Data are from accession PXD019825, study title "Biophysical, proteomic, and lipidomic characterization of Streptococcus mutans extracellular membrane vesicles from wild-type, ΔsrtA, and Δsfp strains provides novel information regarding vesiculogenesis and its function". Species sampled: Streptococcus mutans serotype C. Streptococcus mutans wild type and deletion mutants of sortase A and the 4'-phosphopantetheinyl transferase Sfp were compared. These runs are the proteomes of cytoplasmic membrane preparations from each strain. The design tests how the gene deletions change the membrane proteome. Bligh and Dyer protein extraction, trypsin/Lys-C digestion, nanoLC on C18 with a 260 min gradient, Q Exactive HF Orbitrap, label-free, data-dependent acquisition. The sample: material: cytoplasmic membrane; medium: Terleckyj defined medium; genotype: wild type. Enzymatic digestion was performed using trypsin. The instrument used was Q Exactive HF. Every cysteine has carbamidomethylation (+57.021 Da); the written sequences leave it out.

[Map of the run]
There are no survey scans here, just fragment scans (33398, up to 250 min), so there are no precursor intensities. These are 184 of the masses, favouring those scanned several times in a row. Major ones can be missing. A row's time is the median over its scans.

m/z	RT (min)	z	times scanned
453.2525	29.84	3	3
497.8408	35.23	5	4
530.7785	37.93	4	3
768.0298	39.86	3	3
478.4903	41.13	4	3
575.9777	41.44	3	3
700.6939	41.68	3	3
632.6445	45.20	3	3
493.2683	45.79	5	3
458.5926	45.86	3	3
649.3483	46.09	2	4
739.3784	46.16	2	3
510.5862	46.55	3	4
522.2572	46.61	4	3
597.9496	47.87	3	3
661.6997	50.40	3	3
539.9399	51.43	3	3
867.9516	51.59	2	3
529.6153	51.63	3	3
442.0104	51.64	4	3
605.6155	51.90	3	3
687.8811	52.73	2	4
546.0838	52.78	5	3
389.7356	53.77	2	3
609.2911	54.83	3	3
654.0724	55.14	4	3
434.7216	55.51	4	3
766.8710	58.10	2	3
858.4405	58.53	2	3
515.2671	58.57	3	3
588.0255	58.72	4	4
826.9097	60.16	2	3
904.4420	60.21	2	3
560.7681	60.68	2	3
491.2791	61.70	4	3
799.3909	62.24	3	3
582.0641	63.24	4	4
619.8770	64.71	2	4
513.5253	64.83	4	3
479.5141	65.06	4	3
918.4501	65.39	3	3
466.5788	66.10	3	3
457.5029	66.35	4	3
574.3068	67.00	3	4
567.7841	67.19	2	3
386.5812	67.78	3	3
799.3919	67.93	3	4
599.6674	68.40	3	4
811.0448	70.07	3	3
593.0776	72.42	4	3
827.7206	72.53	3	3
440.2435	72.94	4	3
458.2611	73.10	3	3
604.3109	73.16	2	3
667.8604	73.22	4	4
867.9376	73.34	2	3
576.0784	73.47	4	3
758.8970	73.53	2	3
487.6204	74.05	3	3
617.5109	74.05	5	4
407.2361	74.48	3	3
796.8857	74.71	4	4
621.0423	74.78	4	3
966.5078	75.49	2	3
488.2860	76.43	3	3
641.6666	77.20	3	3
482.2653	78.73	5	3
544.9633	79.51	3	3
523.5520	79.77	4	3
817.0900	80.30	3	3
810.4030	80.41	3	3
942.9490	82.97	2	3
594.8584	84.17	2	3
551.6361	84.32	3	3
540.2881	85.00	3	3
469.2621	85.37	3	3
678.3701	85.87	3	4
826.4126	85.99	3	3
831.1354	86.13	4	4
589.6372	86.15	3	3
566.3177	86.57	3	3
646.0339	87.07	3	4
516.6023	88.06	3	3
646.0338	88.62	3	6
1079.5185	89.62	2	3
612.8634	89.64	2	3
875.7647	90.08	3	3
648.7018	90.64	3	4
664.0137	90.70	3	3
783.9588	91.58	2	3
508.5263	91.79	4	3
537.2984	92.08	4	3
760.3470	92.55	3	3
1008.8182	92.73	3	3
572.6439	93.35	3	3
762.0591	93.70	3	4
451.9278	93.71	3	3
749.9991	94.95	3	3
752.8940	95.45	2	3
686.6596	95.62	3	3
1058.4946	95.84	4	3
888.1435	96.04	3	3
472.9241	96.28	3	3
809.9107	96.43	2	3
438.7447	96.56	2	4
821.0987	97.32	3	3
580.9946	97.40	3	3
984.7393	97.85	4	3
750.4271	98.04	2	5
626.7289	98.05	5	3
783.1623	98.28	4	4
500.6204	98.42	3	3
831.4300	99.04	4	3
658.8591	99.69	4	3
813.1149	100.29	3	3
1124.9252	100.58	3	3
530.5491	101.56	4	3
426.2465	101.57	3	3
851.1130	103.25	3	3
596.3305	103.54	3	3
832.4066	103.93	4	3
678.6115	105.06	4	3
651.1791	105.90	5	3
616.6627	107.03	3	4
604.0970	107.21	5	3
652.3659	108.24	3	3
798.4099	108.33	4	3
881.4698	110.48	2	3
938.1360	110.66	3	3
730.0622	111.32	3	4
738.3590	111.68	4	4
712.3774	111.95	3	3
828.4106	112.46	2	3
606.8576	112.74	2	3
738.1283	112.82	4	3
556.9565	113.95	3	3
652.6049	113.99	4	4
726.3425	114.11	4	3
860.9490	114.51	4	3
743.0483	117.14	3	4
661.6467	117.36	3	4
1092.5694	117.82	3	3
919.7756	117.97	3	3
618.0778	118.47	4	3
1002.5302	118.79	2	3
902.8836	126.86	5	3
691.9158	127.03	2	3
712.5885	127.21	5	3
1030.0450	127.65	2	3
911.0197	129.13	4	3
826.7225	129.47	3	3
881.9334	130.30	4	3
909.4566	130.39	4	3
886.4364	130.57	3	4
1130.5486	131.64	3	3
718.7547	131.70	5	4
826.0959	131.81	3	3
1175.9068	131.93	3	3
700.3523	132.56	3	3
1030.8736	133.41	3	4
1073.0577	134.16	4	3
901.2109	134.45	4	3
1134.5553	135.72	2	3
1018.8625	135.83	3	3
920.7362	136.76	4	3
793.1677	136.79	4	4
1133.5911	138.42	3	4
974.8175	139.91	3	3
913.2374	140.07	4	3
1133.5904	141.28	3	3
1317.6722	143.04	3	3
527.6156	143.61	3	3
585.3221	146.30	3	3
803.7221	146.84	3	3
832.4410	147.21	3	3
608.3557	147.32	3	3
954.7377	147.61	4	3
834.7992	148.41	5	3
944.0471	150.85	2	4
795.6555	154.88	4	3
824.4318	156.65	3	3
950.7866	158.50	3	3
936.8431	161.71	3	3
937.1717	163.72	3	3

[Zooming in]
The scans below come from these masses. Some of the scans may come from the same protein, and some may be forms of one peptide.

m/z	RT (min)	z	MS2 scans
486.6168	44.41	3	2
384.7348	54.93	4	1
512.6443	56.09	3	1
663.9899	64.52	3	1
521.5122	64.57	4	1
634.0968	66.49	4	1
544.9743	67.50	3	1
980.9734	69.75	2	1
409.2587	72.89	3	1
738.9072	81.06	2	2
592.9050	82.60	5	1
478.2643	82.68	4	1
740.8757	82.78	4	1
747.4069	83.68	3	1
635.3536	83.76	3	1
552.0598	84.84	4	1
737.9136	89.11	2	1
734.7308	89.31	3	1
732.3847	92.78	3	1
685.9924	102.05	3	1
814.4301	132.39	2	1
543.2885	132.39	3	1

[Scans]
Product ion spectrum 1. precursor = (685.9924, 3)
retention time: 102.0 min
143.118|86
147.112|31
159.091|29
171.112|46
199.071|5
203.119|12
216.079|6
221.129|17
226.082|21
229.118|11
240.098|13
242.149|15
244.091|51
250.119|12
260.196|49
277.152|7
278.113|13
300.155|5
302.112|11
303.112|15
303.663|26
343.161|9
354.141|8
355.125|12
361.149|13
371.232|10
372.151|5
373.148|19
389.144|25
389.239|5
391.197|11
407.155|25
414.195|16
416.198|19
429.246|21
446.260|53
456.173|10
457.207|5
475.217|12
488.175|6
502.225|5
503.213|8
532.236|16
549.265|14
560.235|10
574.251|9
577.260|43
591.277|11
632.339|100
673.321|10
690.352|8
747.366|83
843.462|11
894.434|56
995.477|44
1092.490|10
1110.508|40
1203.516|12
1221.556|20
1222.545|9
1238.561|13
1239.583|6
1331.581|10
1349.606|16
Ions assigned: 147.112 y1; 260.196 y2; 389.239 y3; 446.260 y4; 632.339 y5; 747.366 y6; 894.434 y7; 995.477 y8; 1110.508 y9; 1238.561 y10; 171.112 b2; 300.155 b3; 414.195 b4; 577.260 b5; 371.232 y3-H2O; 1092.490 y9-H2O; 1349.606 y11-NH3; 560.235 b5-NH3; 673.321 b6-NH3; 143.118 a2; 549.265 a5; 226.082 int(EN-H2O); 229.118 int(VE); 242.149 int(LQ); 244.091 int(EN); 250.119 int(NY-CO); 277.152 int(YL); 278.113 int(NY); 302.112 int(DW); 343.161 int(VEN); 372.151 int(QQD); 373.148 int(WGE); 389.144 int(ENY-H2O); 391.197 int(NYL); 407.155 int(ENY); 488.175 int(DWGE); 159.091 immonium W
Best match: AVENYLQQDTFDWGELK - 99%
From: Ribonuclease J (rnj, A0AAX1K353)

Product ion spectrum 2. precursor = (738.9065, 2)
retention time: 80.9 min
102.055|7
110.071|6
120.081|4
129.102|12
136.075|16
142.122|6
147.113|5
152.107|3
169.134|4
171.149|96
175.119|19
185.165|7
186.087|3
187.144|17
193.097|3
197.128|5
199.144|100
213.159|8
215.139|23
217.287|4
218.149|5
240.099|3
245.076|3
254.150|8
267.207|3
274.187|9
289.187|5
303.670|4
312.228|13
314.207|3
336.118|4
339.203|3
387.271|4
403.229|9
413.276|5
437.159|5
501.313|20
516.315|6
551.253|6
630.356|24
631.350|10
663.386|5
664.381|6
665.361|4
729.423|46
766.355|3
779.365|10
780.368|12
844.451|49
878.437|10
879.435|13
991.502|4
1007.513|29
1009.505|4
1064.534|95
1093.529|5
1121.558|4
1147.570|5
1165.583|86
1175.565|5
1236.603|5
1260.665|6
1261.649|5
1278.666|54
Ions assigned: 175.119 y1; 274.187 y2; 387.271 y3; 501.313 y4; 630.356 y5; 729.423 y6; 844.451 y7; 1007.513 y8; 1064.534 y9; 1165.583 y10; 1278.666 y11; 199.144 b2; 312.228 b3; 413.276 b4; 1147.570 y10-H2O; 1260.665 y11-H2O; 1261.649 y11-NH3; 171.149 a2; 185.165 int(VL-CO); 187.144 int(LT-CO); 197.128 int(LT-H2O); 213.159 int(VL); 215.139 int(LT); 314.207 int(VLT); 336.118 int(GYD); 102.055 immonium E; 136.075 immonium Y
Best match: VVLTGYDVENIVR - 99%
From: Ribonuclease J (rnj, A0AAX1K353)

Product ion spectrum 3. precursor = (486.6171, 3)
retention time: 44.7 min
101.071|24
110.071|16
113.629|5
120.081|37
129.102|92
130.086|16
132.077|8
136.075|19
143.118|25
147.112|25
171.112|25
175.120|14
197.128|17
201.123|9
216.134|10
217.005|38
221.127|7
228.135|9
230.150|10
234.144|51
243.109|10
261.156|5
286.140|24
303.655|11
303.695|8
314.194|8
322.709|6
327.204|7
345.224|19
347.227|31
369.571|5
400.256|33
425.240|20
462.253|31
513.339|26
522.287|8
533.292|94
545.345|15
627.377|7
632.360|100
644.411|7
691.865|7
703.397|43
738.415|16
Ions assigned: 147.112 y1; 234.144 y2; 347.227 y3; 462.253 y4; 533.292 y5; 632.360 y6; 703.397 y7; 230.150 b2; 400.256 b4; 513.339 b5; 627.377 b6; 314.194 b6^2; 129.102 y1-H2O; 130.086 y1-NH3; 216.134 y2-H2O; 738.415 b7-NH3; 143.118 int(AV-CO); 171.112 int(AV); 201.123 int(LS); 228.135 int(LN); 243.109 int(NQ); 286.140 int(VAD); 327.204 int(VLN); 101.071 immonium Q
Best match: TKAVLNQAVADLSK - 99%
From: DNA protection during starvation protein (dps, Q9KWH3)

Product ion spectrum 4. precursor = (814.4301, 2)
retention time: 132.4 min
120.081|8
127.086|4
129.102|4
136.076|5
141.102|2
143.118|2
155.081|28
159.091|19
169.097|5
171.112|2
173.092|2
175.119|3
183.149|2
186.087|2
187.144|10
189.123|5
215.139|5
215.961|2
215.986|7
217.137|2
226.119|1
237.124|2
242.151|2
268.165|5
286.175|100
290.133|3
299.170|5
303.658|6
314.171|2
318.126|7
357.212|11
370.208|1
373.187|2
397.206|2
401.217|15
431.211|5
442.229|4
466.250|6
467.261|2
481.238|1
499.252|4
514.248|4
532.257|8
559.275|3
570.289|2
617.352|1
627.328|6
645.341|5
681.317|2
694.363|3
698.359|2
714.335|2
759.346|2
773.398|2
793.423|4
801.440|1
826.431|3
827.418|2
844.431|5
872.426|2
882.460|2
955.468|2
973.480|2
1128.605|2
Ions assigned: 189.123 y2; 286.175 y3; 357.212 y4; 215.139 b2; 401.217 b3; 532.257 b4; 645.341 b5; 773.398 b6; 844.431 b7; 973.480 b8; 171.112 y2-H2O; 268.165 y3-H2O; 514.248 b4-H2O; 627.328 b5-H2O; 826.431 b7-H2O; 955.468 b8-H2O; 187.144 a2; 127.086 int(PG-CO); 141.102 int(AP-CO); 155.081 int(PG); 169.097 int(AP); 186.087 int(GQ); 226.119 int(APG); 242.151 int(LQ); 290.133 int(WM-CO); 299.170 int(LGQ); 314.171 int(AEL); 318.126 int(WM); 370.208 int(LGQA); 373.187 int(MLQ); 431.211 int(IWM); 442.229 int(LQAE); 159.091 immonium W
Best match: TIWMLQAELGQAPGL - 99%
From: DNA protection during starvation protein (dps, Q9KWH3)

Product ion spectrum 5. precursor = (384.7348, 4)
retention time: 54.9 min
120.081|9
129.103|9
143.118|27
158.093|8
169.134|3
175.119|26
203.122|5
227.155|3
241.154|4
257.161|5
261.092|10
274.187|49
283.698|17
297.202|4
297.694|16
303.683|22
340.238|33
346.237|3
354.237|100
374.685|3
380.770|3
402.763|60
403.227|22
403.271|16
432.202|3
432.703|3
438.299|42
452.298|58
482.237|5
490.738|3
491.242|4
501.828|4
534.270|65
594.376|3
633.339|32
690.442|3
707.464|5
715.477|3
Ions assigned: 175.119 y1; 274.187 y2; 403.227 y3; 534.270 y4; 633.339 y5; 241.154 b4^2; 594.376 b5; 297.694 b5^2; 707.464 b6; 354.237 b6^2; 402.763 b7^2; 452.298 b8^2; 501.828 b9^2; 158.093 y1-NH3; 257.161 y2-NH3; 690.442 b6-NH3; 261.092 int(ME)
Best match: RRPAILPVVMEVR - 99%
From: Ribonuclease J (rnj, A0AAX1K353)

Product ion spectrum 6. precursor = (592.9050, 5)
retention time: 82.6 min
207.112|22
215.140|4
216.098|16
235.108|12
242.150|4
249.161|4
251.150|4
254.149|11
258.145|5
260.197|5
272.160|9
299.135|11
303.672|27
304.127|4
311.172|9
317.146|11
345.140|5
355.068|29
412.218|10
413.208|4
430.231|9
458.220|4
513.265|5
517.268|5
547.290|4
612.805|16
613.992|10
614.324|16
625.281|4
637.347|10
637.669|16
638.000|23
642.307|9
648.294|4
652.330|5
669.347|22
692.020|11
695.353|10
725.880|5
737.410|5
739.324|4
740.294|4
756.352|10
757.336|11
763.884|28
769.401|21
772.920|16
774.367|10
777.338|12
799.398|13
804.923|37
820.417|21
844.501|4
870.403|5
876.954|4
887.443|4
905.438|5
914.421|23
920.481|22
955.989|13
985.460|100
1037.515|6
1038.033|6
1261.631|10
Ions assigned: 648.294 y6; 777.338 y7; 905.438 y8; 517.268 y9^2; 1261.631 y11; 695.353 y12^2; 763.884 y13^2; 820.417 y14^2; 547.290 y14^3; 876.954 y15^2; 920.481 y16^2; 613.992 y16^3; 955.989 y17^2; 637.669 y17^3; 1037.515 y18^2; 692.020 y18^3; 216.098 b2; 317.146 b3; 430.231 b4; 774.367 b7; 887.443 b8; 258.145 y2-H2O; 299.135 b3-H2O; 412.218 b4-H2O; 413.208 b4-NH3; 513.265 b5-H2O; 642.307 b6-H2O; 756.352 b7-H2O; 757.336 b7-NH3; 254.149 int(ASI-H2O); 272.160 int(ASI); 345.140 int(TEN); 614.324 y16^3 iso1; 638.000 y17^3 iso1
Best match: TNTITENIYASIIHQVEKKENSGNEK - 99%
From: DNA protection during starvation protein (dps, Q9KWH3)

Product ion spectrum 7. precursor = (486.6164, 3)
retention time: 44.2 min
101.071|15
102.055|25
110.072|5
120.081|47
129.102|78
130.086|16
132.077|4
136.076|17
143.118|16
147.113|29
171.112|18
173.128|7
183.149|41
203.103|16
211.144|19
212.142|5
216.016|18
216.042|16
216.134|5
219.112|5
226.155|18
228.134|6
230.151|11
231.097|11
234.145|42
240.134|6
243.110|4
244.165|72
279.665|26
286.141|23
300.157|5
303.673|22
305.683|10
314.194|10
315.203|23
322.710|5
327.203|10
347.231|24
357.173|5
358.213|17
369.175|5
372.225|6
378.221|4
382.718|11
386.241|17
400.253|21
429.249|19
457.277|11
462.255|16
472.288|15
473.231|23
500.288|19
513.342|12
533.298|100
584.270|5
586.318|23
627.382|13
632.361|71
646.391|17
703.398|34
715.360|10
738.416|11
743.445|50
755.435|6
The same precursor as scan 3. Recurring here: scan 3's b6^2, y1, y2, y3, y4, y5, y6 and y7.
Ions assigned: 147.113 y1; 234.145 y2; 347.231 y3; 462.255 y4; 533.298 y5; 632.361 y6; 703.398 y7; 230.151 b2; 400.253 b4; 513.342 b5; 627.382 b6; 314.194 b6^2; 755.435 b7; 378.221 b7^2; 129.102 y1-H2O; 130.086 y1-NH3; 216.134 y2-H2O; 212.142 b2-H2O; 305.683 b6-NH3^2; 738.416 b7-NH3; 286.141 int(VAD); 300.157 int(ADL); 327.203 int(VLN); 101.071 immonium Q
Best match: TKAVLNQAVADLSK - 99%
From: DNA protection during starvation protein (dps, Q9KWH3)

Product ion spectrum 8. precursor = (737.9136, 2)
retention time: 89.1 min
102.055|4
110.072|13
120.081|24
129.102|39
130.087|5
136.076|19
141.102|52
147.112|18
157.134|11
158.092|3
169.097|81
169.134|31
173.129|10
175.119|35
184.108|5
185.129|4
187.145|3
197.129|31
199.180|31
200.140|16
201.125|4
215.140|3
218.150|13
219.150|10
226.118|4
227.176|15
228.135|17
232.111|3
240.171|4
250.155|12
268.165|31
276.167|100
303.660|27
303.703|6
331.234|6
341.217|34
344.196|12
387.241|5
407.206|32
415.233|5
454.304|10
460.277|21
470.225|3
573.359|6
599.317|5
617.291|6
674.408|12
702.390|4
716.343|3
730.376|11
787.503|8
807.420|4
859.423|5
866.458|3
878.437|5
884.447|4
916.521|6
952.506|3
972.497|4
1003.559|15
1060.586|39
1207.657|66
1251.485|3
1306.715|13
Ions assigned: 147.112 y1; 218.150 y2; 331.234 y3; 460.277 y4; 573.359 y5; 674.408 y6; 916.521 y8; 1003.559 y9; 1060.586 y10; 1207.657 y11; 1306.715 y12; 702.390 y13^2; 169.097 b2; 268.165 b3; 415.233 b4; 129.102 y1-H2O; 130.087 y1-NH3; 200.140 y2-H2O; 201.125 y2-NH3; 250.155 b3-H2O; 884.447 b9-H2O; 141.102 a2; 240.171 a3; 387.241 a4; 157.134 int(LA-CO); 169.134 int(PV-CO); 185.129 int(LA); 187.145 int(LT-CO); 197.129 int(PV); 215.140 int(LT); 344.196 int(PVF); 617.291 int(PVFGSE); 102.055 immonium E; 120.081 immonium F
Best match: APVFGSELTIELAK - 99%
From: Ribonuclease J (rnj, A0AAX1K353)

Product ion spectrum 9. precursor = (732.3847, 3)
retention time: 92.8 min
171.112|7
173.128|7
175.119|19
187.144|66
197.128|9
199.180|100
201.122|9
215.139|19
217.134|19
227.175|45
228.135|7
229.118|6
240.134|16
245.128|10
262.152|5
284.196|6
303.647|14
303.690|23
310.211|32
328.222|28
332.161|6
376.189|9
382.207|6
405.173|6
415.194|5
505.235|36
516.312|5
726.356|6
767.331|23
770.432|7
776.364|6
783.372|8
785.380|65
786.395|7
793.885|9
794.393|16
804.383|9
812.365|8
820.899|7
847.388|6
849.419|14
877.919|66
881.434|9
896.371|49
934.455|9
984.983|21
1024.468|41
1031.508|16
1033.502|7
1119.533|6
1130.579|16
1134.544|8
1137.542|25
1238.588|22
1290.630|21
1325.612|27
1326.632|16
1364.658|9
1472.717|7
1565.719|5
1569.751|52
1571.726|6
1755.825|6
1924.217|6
Ions assigned: 175.119 y1; 262.152 y2; 376.189 y3; 505.235 y4; 767.331 y6; 896.371 y7; 1024.468 y8; 1137.542 y9; 1238.588 y10; 1472.717 y12; 1569.751 y13; 785.380 y13^2; 820.899 y14^2; 849.419 y15^2; 877.919 y16^2; 934.455 y17^2; 984.983 y18^2; 227.175 b2; 328.222 b3; 245.128 y2-NH3; 1119.533 y9-H2O; 776.364 y13-H2O^2; 310.211 b3-H2O; 199.180 a2; 171.112 int(IG); 187.144 int(IT-CO); 197.128 int(IT-H2O); 215.139 int(IT); 228.135 int(IGG); 332.161 int(PFS)
Best match: LITIGGAPFSTLKEFDENSR - 99%
From: DNA protection during starvation protein (dps, Q9KWH3)

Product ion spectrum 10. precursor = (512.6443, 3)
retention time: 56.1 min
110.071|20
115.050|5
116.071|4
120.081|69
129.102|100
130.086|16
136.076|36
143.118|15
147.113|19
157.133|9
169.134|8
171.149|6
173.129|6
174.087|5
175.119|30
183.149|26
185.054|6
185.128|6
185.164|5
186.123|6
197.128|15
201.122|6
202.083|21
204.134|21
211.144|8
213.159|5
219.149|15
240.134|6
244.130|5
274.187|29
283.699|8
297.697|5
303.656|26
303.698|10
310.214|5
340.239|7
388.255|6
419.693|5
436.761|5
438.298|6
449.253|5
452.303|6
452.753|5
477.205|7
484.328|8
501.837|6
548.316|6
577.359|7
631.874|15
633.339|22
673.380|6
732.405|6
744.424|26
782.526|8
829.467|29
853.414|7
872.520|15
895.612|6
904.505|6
Same neutral mass as scan 5, in a different charge state. Recurring here: that scan's b5^2, b8^2, b9^2, y1, y2 and y5.
Ions assigned: 175.119 y1; 274.187 y2; 633.339 y5; 732.405 y6; 829.467 y7; 297.697 b5^2; 452.303 b8^2; 501.837 b9^2; 631.874 b11^2; 577.359 b5-NH3
Best match: RRPAILPVVMEVR - 99%
From: Ribonuclease J (rnj, A0AAX1K353)

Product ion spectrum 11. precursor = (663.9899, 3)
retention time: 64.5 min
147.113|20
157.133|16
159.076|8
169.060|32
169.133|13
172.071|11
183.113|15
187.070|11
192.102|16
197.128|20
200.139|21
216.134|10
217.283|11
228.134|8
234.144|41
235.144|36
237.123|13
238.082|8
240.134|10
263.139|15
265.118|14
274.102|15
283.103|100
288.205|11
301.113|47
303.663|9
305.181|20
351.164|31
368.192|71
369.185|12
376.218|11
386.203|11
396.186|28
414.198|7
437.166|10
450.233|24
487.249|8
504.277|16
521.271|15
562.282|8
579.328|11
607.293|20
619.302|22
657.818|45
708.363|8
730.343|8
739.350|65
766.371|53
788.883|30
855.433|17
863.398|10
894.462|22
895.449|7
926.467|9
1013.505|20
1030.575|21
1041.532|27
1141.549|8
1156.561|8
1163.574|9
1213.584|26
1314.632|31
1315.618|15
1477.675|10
Ions assigned: 147.113 y1; 234.144 y2; 305.181 y3; 376.218 y4; 504.277 y5; 619.302 y6; 766.371 y7; 894.462 y8; 1041.532 y9; 521.271 y9^2; 1156.561 y10; 1213.584 y11; 607.293 y11^2; 1314.632 y12; 657.818 y12^2; 739.350 y13^2; 788.883 y14^2; 187.070 b2; 301.113 b3; 414.198 b4; 216.134 y2-H2O; 487.249 y5-NH3; 730.343 y13-H2O^2; 169.060 b2-H2O; 283.103 b3-H2O; 396.186 b4-H2O; 159.076 a2; 386.203 a4; 172.071 int(GN); 200.139 int(NI-CO); 228.134 int(NI); 235.144 int(VY-CO); 237.123 int(YT-CO); 263.139 int(VY); 265.118 int(YT); 274.102 int(TGD); 437.166 int(YTGD)
Best match: EGNIVYTGDFKFDQAASK - 99%
From: Ribonuclease J (rnj, A0AAX1K353)

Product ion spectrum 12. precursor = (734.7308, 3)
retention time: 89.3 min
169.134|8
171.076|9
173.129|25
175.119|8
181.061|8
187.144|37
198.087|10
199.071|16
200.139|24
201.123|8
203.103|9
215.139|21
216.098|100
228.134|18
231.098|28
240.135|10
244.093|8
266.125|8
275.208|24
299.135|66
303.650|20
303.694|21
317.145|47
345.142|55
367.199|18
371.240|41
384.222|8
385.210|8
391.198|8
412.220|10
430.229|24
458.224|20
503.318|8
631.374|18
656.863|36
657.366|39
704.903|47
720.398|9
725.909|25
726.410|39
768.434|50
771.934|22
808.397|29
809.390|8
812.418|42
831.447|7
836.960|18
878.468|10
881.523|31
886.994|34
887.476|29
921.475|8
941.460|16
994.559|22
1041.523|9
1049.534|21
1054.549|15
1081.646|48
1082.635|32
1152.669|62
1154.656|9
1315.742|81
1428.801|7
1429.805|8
Relative to scan 6, the neutral mass is about 758.32 Da lighter. The peaks in common include scan 6's b2, b3 and b4. Shifted by that mass: that scan's y11 to 503.318 (y4 here).
Ions assigned: 275.208 y2; 503.318 y4; 631.374 y5; 768.434 y6; 881.523 y7; 1081.646 y9; 1152.669 y10; 1315.742 y11; 1428.801 y12; 771.934 y13^2; 886.994 y15^2; 216.098 b2; 317.145 b3; 430.229 b4; 878.468 y15-NH3^2; 198.087 b2-H2O; 199.071 b2-NH3; 299.135 b3-H2O; 412.220 b4-H2O; 173.129 int(SI-CO); 187.144 int(TI-CO); 200.139 int(NI-CO); 201.123 int(SI); 203.103 int(TE-CO); 215.139 int(TI); 228.134 int(NI); 231.098 int(TE); 244.093 int(EN); 266.125 int(HQ); 345.142 int(TEN); 391.198 int(NIY); 458.224 int(ITEN); 1429.805 y12 iso1
Best match: TNTITENIYASIIHQVEKK - 99%
From: DNA protection during starvation protein (dps, Q9KWH3)

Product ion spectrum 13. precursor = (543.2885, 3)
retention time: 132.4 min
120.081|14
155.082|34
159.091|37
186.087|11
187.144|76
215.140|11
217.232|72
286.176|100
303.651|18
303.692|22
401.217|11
Same neutral mass as scan 4, at another charge and at about the same time. Recurring here: that scan's b2, b3 and y3.
Ions assigned: 286.176 y3; 215.140 b2; 401.217 b3; 187.144 a2; 155.082 int(PG); 186.087 int(GQ); 159.091 immonium W
Best match: TIWMLQAELGQAPGL - 60%; alternatively something unlisted - 40%
From: DNA protection during starvation protein (dps, Q9KWH3), if the peptide is right

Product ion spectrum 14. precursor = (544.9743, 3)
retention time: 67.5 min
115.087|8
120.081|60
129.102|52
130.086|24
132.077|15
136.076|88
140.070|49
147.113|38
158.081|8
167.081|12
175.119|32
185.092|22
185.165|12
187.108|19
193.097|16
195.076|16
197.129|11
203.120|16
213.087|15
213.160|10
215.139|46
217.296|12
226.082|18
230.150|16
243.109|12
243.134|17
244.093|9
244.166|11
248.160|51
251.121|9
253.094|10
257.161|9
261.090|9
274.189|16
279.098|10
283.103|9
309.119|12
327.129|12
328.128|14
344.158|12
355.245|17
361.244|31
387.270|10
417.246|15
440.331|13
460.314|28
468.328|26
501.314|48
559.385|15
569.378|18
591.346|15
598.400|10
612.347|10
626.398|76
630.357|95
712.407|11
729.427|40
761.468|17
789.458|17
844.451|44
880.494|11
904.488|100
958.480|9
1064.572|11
Compared with scan 2, the neutral mass is about 156.10 Da heavier. Shared peaks include that scan's y1, y2, y3, y4, y5, y6 and y7. Shifted by that mass: scan 2's b2 to 355.245 (b3 here), b3 to 468.328 (b4 here), b4 to 569.378 (b5 here).
Ions assigned: 175.119 y1; 274.189 y2; 387.270 y3; 501.314 y4; 630.357 y5; 729.427 y6; 844.451 y7; 355.245 b3; 468.328 b4; 569.378 b5; 626.398 b6; 789.458 b7; 904.488 b8; 257.161 y2-NH3; 612.347 y5-H2O; 712.407 y6-NH3; 120.081 b2-NH3^2; 440.331 a4; 598.400 a6; 761.468 a7; 185.165 int(VL-CO); 197.129 int(LT-H2O); 213.160 int(VL); 215.139 int(LT); 226.082 int(EN-H2O); 244.093 int(EN); 279.098 int(YD); 136.076 immonium Y
Best match: RVVLTGYDVENIVR - 99%
From: Ribonuclease J (rnj, A0AAX1K353)

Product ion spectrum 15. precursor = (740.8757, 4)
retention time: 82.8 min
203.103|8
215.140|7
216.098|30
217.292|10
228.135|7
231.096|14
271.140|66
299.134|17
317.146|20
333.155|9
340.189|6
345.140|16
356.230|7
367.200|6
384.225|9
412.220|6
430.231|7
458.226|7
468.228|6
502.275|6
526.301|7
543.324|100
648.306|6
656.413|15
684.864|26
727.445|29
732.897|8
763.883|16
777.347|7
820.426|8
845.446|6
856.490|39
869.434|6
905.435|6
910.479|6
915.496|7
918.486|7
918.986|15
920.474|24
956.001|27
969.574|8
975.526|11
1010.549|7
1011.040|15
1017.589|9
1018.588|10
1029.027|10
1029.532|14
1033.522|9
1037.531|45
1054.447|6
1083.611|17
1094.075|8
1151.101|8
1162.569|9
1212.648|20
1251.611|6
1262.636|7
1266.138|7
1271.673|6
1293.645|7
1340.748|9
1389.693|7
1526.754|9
The same neutral mass as scan 6, in a different charge state and at about the same time. Recurring here: that scan's b4, y7, y8, y13^2, y14^2, y16^2, y17^2 and y18^2.
Ions assigned: 777.347 y7; 905.435 y8; 1033.522 y9; 1162.569 y10; 1389.693 y12; 1526.754 y13; 763.883 y13^2; 820.426 y14^2; 920.474 y16^2; 956.001 y17^2; 1037.531 y18^2; 1094.075 y19^2; 1151.101 y20^2; 1266.138 y22^2; 216.098 b2; 317.146 b3; 430.231 b4; 1029.027 y18-NH3^2; 299.134 b3-H2O; 412.220 b4-H2O; 869.434 b8-H2O; 345.140 int(TEN); 458.226 int(ITEN); 1029.532 y18-NH3^2 iso1
Best match: TNTITENIYASIIHQVEKKENSGNEK - 90%
From: DNA protection during starvation protein (dps, Q9KWH3)

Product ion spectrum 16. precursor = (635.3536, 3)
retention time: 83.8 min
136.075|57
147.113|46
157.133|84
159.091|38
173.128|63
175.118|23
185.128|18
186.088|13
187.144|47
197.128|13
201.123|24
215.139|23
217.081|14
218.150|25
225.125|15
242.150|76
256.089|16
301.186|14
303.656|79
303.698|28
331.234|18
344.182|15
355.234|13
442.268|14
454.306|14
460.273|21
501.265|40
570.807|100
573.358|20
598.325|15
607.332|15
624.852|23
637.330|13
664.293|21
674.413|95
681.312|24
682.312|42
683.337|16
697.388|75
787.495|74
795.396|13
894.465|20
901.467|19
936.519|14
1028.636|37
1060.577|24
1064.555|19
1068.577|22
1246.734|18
Relative to scan 8, the neutral mass is about 429.23 Da heavier. Shared peaks include scan 8's y1, y2, y3, y4, y5, y6 and y10. Shifted by that mass: that scan's b2 to 598.325 (b6 here), b3 to 697.388 (b7 here).
Ions assigned: 147.113 y1; 218.150 y2; 331.234 y3; 460.273 y4; 573.358 y5; 674.413 y6; 787.495 y7; 1060.577 y10; 501.265 b5; 598.325 b6; 697.388 b7; 901.467 b9; 201.123 y2-NH3; 442.268 y4-H2O; 344.182 int(ELT)
Best match: SDVKAPVFGSELTIELAK - 99%
From: Ribonuclease J (rnj, A0AAX1K353)

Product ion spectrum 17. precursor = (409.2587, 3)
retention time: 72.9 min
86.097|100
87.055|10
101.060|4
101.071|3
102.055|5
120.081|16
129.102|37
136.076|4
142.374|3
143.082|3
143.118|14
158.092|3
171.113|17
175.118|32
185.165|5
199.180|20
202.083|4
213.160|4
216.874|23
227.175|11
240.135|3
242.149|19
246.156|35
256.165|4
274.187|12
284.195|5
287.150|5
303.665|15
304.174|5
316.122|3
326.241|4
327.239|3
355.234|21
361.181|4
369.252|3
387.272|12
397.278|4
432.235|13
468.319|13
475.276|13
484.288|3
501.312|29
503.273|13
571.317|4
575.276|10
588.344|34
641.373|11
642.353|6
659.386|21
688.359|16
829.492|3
Ions assigned: 175.118 y1; 274.187 y2; 387.272 y3; 501.312 y4; 588.344 y5; 659.386 y6; 829.492 y8; 227.175 b2; 326.241 b3; 397.278 b4; 468.319 b5; 158.092 y1-NH3; 484.288 y4-NH3; 571.317 y5-NH3; 641.373 y6-H2O; 642.353 y6-NH3; 199.180 a2; 143.082 int(AA); 143.118 int(VA-CO); 171.113 int(VA); 185.165 int(IV-CO); 202.083 int(SN); 213.160 int(IV); 242.149 int(VAA); 284.195 int(IVA); 355.234 int(IVAA); 86.097 immonium L/I; 87.055 immonium N
Best match: IIVAAVASNLVR - 99%
From: Ribonuclease J (rnj, A0AAX1K353)
Likely interfering peptide: FRQALAEKLDVDAR [z=4] - 246.156 y2; 304.174 b2; 361.181 y3; 432.235 b3; 503.273 b4; 575.276 y5; 688.359 y6

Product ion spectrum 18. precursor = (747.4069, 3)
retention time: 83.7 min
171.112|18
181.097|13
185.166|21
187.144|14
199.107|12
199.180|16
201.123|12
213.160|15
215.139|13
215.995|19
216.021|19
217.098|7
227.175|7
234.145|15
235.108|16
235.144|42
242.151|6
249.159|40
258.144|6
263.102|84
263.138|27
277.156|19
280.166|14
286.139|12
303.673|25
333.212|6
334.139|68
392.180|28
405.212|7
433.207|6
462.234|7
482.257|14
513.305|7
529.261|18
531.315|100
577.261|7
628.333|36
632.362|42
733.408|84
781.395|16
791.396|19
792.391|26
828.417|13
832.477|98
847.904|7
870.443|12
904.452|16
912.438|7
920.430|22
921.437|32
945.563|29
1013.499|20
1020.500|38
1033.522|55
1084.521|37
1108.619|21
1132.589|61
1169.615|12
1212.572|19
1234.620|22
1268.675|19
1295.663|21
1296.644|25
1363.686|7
Ions assigned: 234.145 y2; 333.212 y3; 531.315 y5; 632.362 y6; 733.408 y7; 832.477 y8; 945.563 y9; 1108.619 y10; 263.138 b2; 392.180 b3; 920.430 b8; 1033.522 b9; 1132.589 b10; 1295.663 b11; 513.305 y5-H2O; 235.144 a2; 171.112 int(TP-CO); 181.097 int(TP-H2O); 185.166 int(LV-CO); 199.107 int(TP); 201.123 int(VT); 213.160 int(LV); 249.159 int(YI-CO); 277.156 int(YI); 286.139 int(GDL)
Best match: YVEIKDGDLVYIVTTPTVSK - 99%
From: Ribonuclease J (rnj, A0AAX1K353)

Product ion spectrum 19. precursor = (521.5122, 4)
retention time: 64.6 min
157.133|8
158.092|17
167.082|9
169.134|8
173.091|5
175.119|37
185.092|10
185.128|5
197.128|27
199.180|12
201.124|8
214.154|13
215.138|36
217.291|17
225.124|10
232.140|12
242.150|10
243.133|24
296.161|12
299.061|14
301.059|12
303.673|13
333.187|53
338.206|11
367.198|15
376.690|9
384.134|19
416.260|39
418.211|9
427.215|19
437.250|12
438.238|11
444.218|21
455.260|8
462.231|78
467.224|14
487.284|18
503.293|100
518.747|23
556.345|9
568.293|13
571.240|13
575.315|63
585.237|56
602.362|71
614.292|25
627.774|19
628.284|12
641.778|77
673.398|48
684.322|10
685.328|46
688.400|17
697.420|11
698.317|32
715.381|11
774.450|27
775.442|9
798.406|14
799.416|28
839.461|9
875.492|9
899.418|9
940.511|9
Ions assigned: 175.119 y1; 232.140 y2; 333.187 y3; 462.231 y4; 575.315 y5; 688.400 y6; 384.134 b3; 585.237 b9^2; 641.778 b10^2; 698.317 b11^2; 158.092 y1-NH3; 444.218 y4-H2O
Best match: DMHKFEDHELIILETGR - 99%
From: Ribonuclease J (rnj, A0AAX1K353)
Likely interfering peptide: QIAAAMTTTAVSGLAR [z=3] - 242.150 b2; 416.260 y4; 455.260 b5; 503.293 y5; 602.362 y6; 673.398 y7; 774.450 y8; 875.492 y9

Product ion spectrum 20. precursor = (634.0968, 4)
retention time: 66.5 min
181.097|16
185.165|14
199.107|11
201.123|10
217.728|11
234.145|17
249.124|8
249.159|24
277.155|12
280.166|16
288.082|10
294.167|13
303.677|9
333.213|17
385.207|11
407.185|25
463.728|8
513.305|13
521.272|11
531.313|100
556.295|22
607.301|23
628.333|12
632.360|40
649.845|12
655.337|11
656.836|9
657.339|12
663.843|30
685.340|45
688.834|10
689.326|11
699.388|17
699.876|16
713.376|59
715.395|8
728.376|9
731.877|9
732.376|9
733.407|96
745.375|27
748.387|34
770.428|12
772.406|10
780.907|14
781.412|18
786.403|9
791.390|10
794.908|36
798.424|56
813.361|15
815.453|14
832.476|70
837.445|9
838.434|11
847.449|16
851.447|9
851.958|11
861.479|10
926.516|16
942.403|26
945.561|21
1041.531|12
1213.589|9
Compared with scan 18, the neutral mass is about 293.16 Da heavier. The peaks in common include scan 18's y2, y3, y5, y6, y7, y8 and y9. Moved by the same mass: that scan's b2 to 556.295 (b4 here), b3 to 685.340 (b5 here), b8 to 1213.589 (b10 here).
Ions assigned: 234.145 y2; 333.213 y3; 531.313 y5; 632.360 y6; 733.407 y7; 832.476 y8; 945.561 y9; 294.167 b2; 556.295 b4; 685.340 b5; 798.424 b6; 926.516 b7; 521.272 b8^2; 1213.589 b10; 607.301 b10^2; 663.843 b11^2; 713.376 b12^2; 794.908 b13^2; 851.447 b14^2; 513.305 y5-H2O; 715.395 y7-H2O; 815.453 y8-NH3; 770.428 a6; 181.097 int(TP-H2O); 199.107 int(TP); 201.123 int(VT); 249.159 int(YI-CO); 277.155 int(YI); 288.082 int(DGD); 385.207 int(GDLV)
Best match: HRYVEIKDGDLVYIVTTPTVSK - 99%
From: Ribonuclease J (rnj, A0AAX1K353)

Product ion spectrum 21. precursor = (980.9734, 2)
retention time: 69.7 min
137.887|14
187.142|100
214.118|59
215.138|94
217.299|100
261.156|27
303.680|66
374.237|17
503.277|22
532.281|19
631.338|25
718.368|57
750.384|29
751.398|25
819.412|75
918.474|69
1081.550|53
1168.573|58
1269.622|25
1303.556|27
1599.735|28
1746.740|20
Ions assigned: 261.156 y2; 374.237 y3; 503.277 y4; 631.338 y5; 718.368 y6; 819.412 y7; 918.474 y8; 1081.550 y9; 1168.573 y10; 1269.622 y11; 1599.735 y14; 215.138 b2; 187.142 a2
Best match: TLFSENTSYVTSQELNK - 90%
From: Cell wall-active antibiotics response LiaF-like C-terminal domain-containing protein (IGS65_009175, A0AAX1K3A8)

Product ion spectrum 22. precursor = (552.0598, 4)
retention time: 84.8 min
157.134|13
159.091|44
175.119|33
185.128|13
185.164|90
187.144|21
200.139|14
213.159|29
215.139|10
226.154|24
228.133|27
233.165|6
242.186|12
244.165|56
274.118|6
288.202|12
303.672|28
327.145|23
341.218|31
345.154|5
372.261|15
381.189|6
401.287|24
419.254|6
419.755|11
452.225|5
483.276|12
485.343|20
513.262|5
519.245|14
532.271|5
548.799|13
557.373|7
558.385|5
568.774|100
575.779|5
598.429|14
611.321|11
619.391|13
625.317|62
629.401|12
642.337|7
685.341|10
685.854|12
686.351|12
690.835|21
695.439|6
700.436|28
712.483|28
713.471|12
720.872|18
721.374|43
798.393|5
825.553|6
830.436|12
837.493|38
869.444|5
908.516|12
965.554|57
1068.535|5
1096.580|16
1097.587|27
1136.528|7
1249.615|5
Ions assigned: 244.165 y2; 372.261 y3; 485.343 y4; 598.429 y5; 825.553 y7; 381.189 b4; 452.225 b5; 1136.528 b11; 568.774 b11^2; 1249.615 b12; 625.317 b12^2; 690.835 b13^2; 226.154 y2-H2O; 695.439 y6-NH3; 341.218 int(INL)
Best match: VSGHAN[+0.9840]GRDLQLMINLLKPK - 75%; alternatively VSGHANGRDLQ[+0.9840]LMINLLKPK - 15%
The fragments leave the site open.
From: Ribonuclease J (rnj, A0AAX1K353)

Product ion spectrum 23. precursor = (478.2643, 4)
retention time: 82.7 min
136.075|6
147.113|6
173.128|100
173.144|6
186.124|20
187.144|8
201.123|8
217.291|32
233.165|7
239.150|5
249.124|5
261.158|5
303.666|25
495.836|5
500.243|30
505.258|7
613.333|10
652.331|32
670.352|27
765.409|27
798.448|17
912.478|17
Ions assigned: 147.113 y1; 505.258 y4; 652.331 y5; 765.409 y6; 912.478 y7; 201.123 b2; 173.128 a2; 186.124 int(GK); 233.165 int(FL-CO); 261.158 int(FL); 500.243 int(VRDE)
Best match: SIVRDEIGKFLFEQTK - 90%
From: Ribonuclease J (rnj, A0AAX1K353)

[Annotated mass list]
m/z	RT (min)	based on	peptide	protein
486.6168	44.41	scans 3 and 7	TKAVLNQAVADLSK	dps
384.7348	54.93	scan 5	RRPAILPVVMEVR	rnj
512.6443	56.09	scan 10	RRPAILPVVMEVR	rnj
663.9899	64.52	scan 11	EGNIVYTGDFKFDQAASK	rnj
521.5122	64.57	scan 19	DMHKFEDHELIILETGR	rnj
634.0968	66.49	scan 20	HRYVEIKDGDLVYIVTTPTVSK	rnj
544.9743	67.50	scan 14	RVVLTGYDVENIVR	rnj
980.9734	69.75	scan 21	TLFSENTSYVTSQELNK	Cell wall-active antibiotics response LiaF-like C-terminal domain-containing protein (A0AAX1K3A8)
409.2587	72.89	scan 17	IIVAAVASNLVR	rnj
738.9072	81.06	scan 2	VVLTGYDVENIVR	rnj
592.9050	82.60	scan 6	TNTITENIYASIIHQVEKKENSGNEK	dps
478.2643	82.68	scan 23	SIVRDEIGKFLFEQTK	rnj
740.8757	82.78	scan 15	TNTITENIYASIIHQVEKKENSGNEK	dps
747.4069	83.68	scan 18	YVEIKDGDLVYIVTTPTVSK	rnj
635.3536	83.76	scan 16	SDVKAPVFGSELTIELAK	rnj
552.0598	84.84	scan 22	VSGHAN[+0.9840]GRDLQLMINLLKPK (site uncertain)	rnj
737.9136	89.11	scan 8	APVFGSELTIELAK	rnj
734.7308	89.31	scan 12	TNTITENIYASIIHQVEKK	dps
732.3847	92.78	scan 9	LITIGGAPFSTLKEFDENSR	dps
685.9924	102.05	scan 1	AVENYLQQDTFDWGELK	rnj
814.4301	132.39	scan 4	TIWMLQAELGQAPGL	dps
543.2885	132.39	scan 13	TIWMLQAELGQAPGL (uncertain)	dps, if the peptide is right

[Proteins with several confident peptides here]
- Scans 1, 2, 5, 8, 10, 11, 14, 16, 17, 18, 19, 20, 22 and 23: 13 peptides of Ribonuclease J (rnj, A0AAX1K353). These scans cover residues 83-100, 152-169, 223-234, 248-261, 282-298, 314-335, 362-381 and 509-554 of its 554 residues.
- Scans 3, 4, 6, 7, 9, 12 and 15: 5 peptides of DNA protection during starvation protein (dps, Q9KWH3). These scans cover residues 2-41, 83-102 and 161-175 of its 175 residues. Scan 13 may belong here too.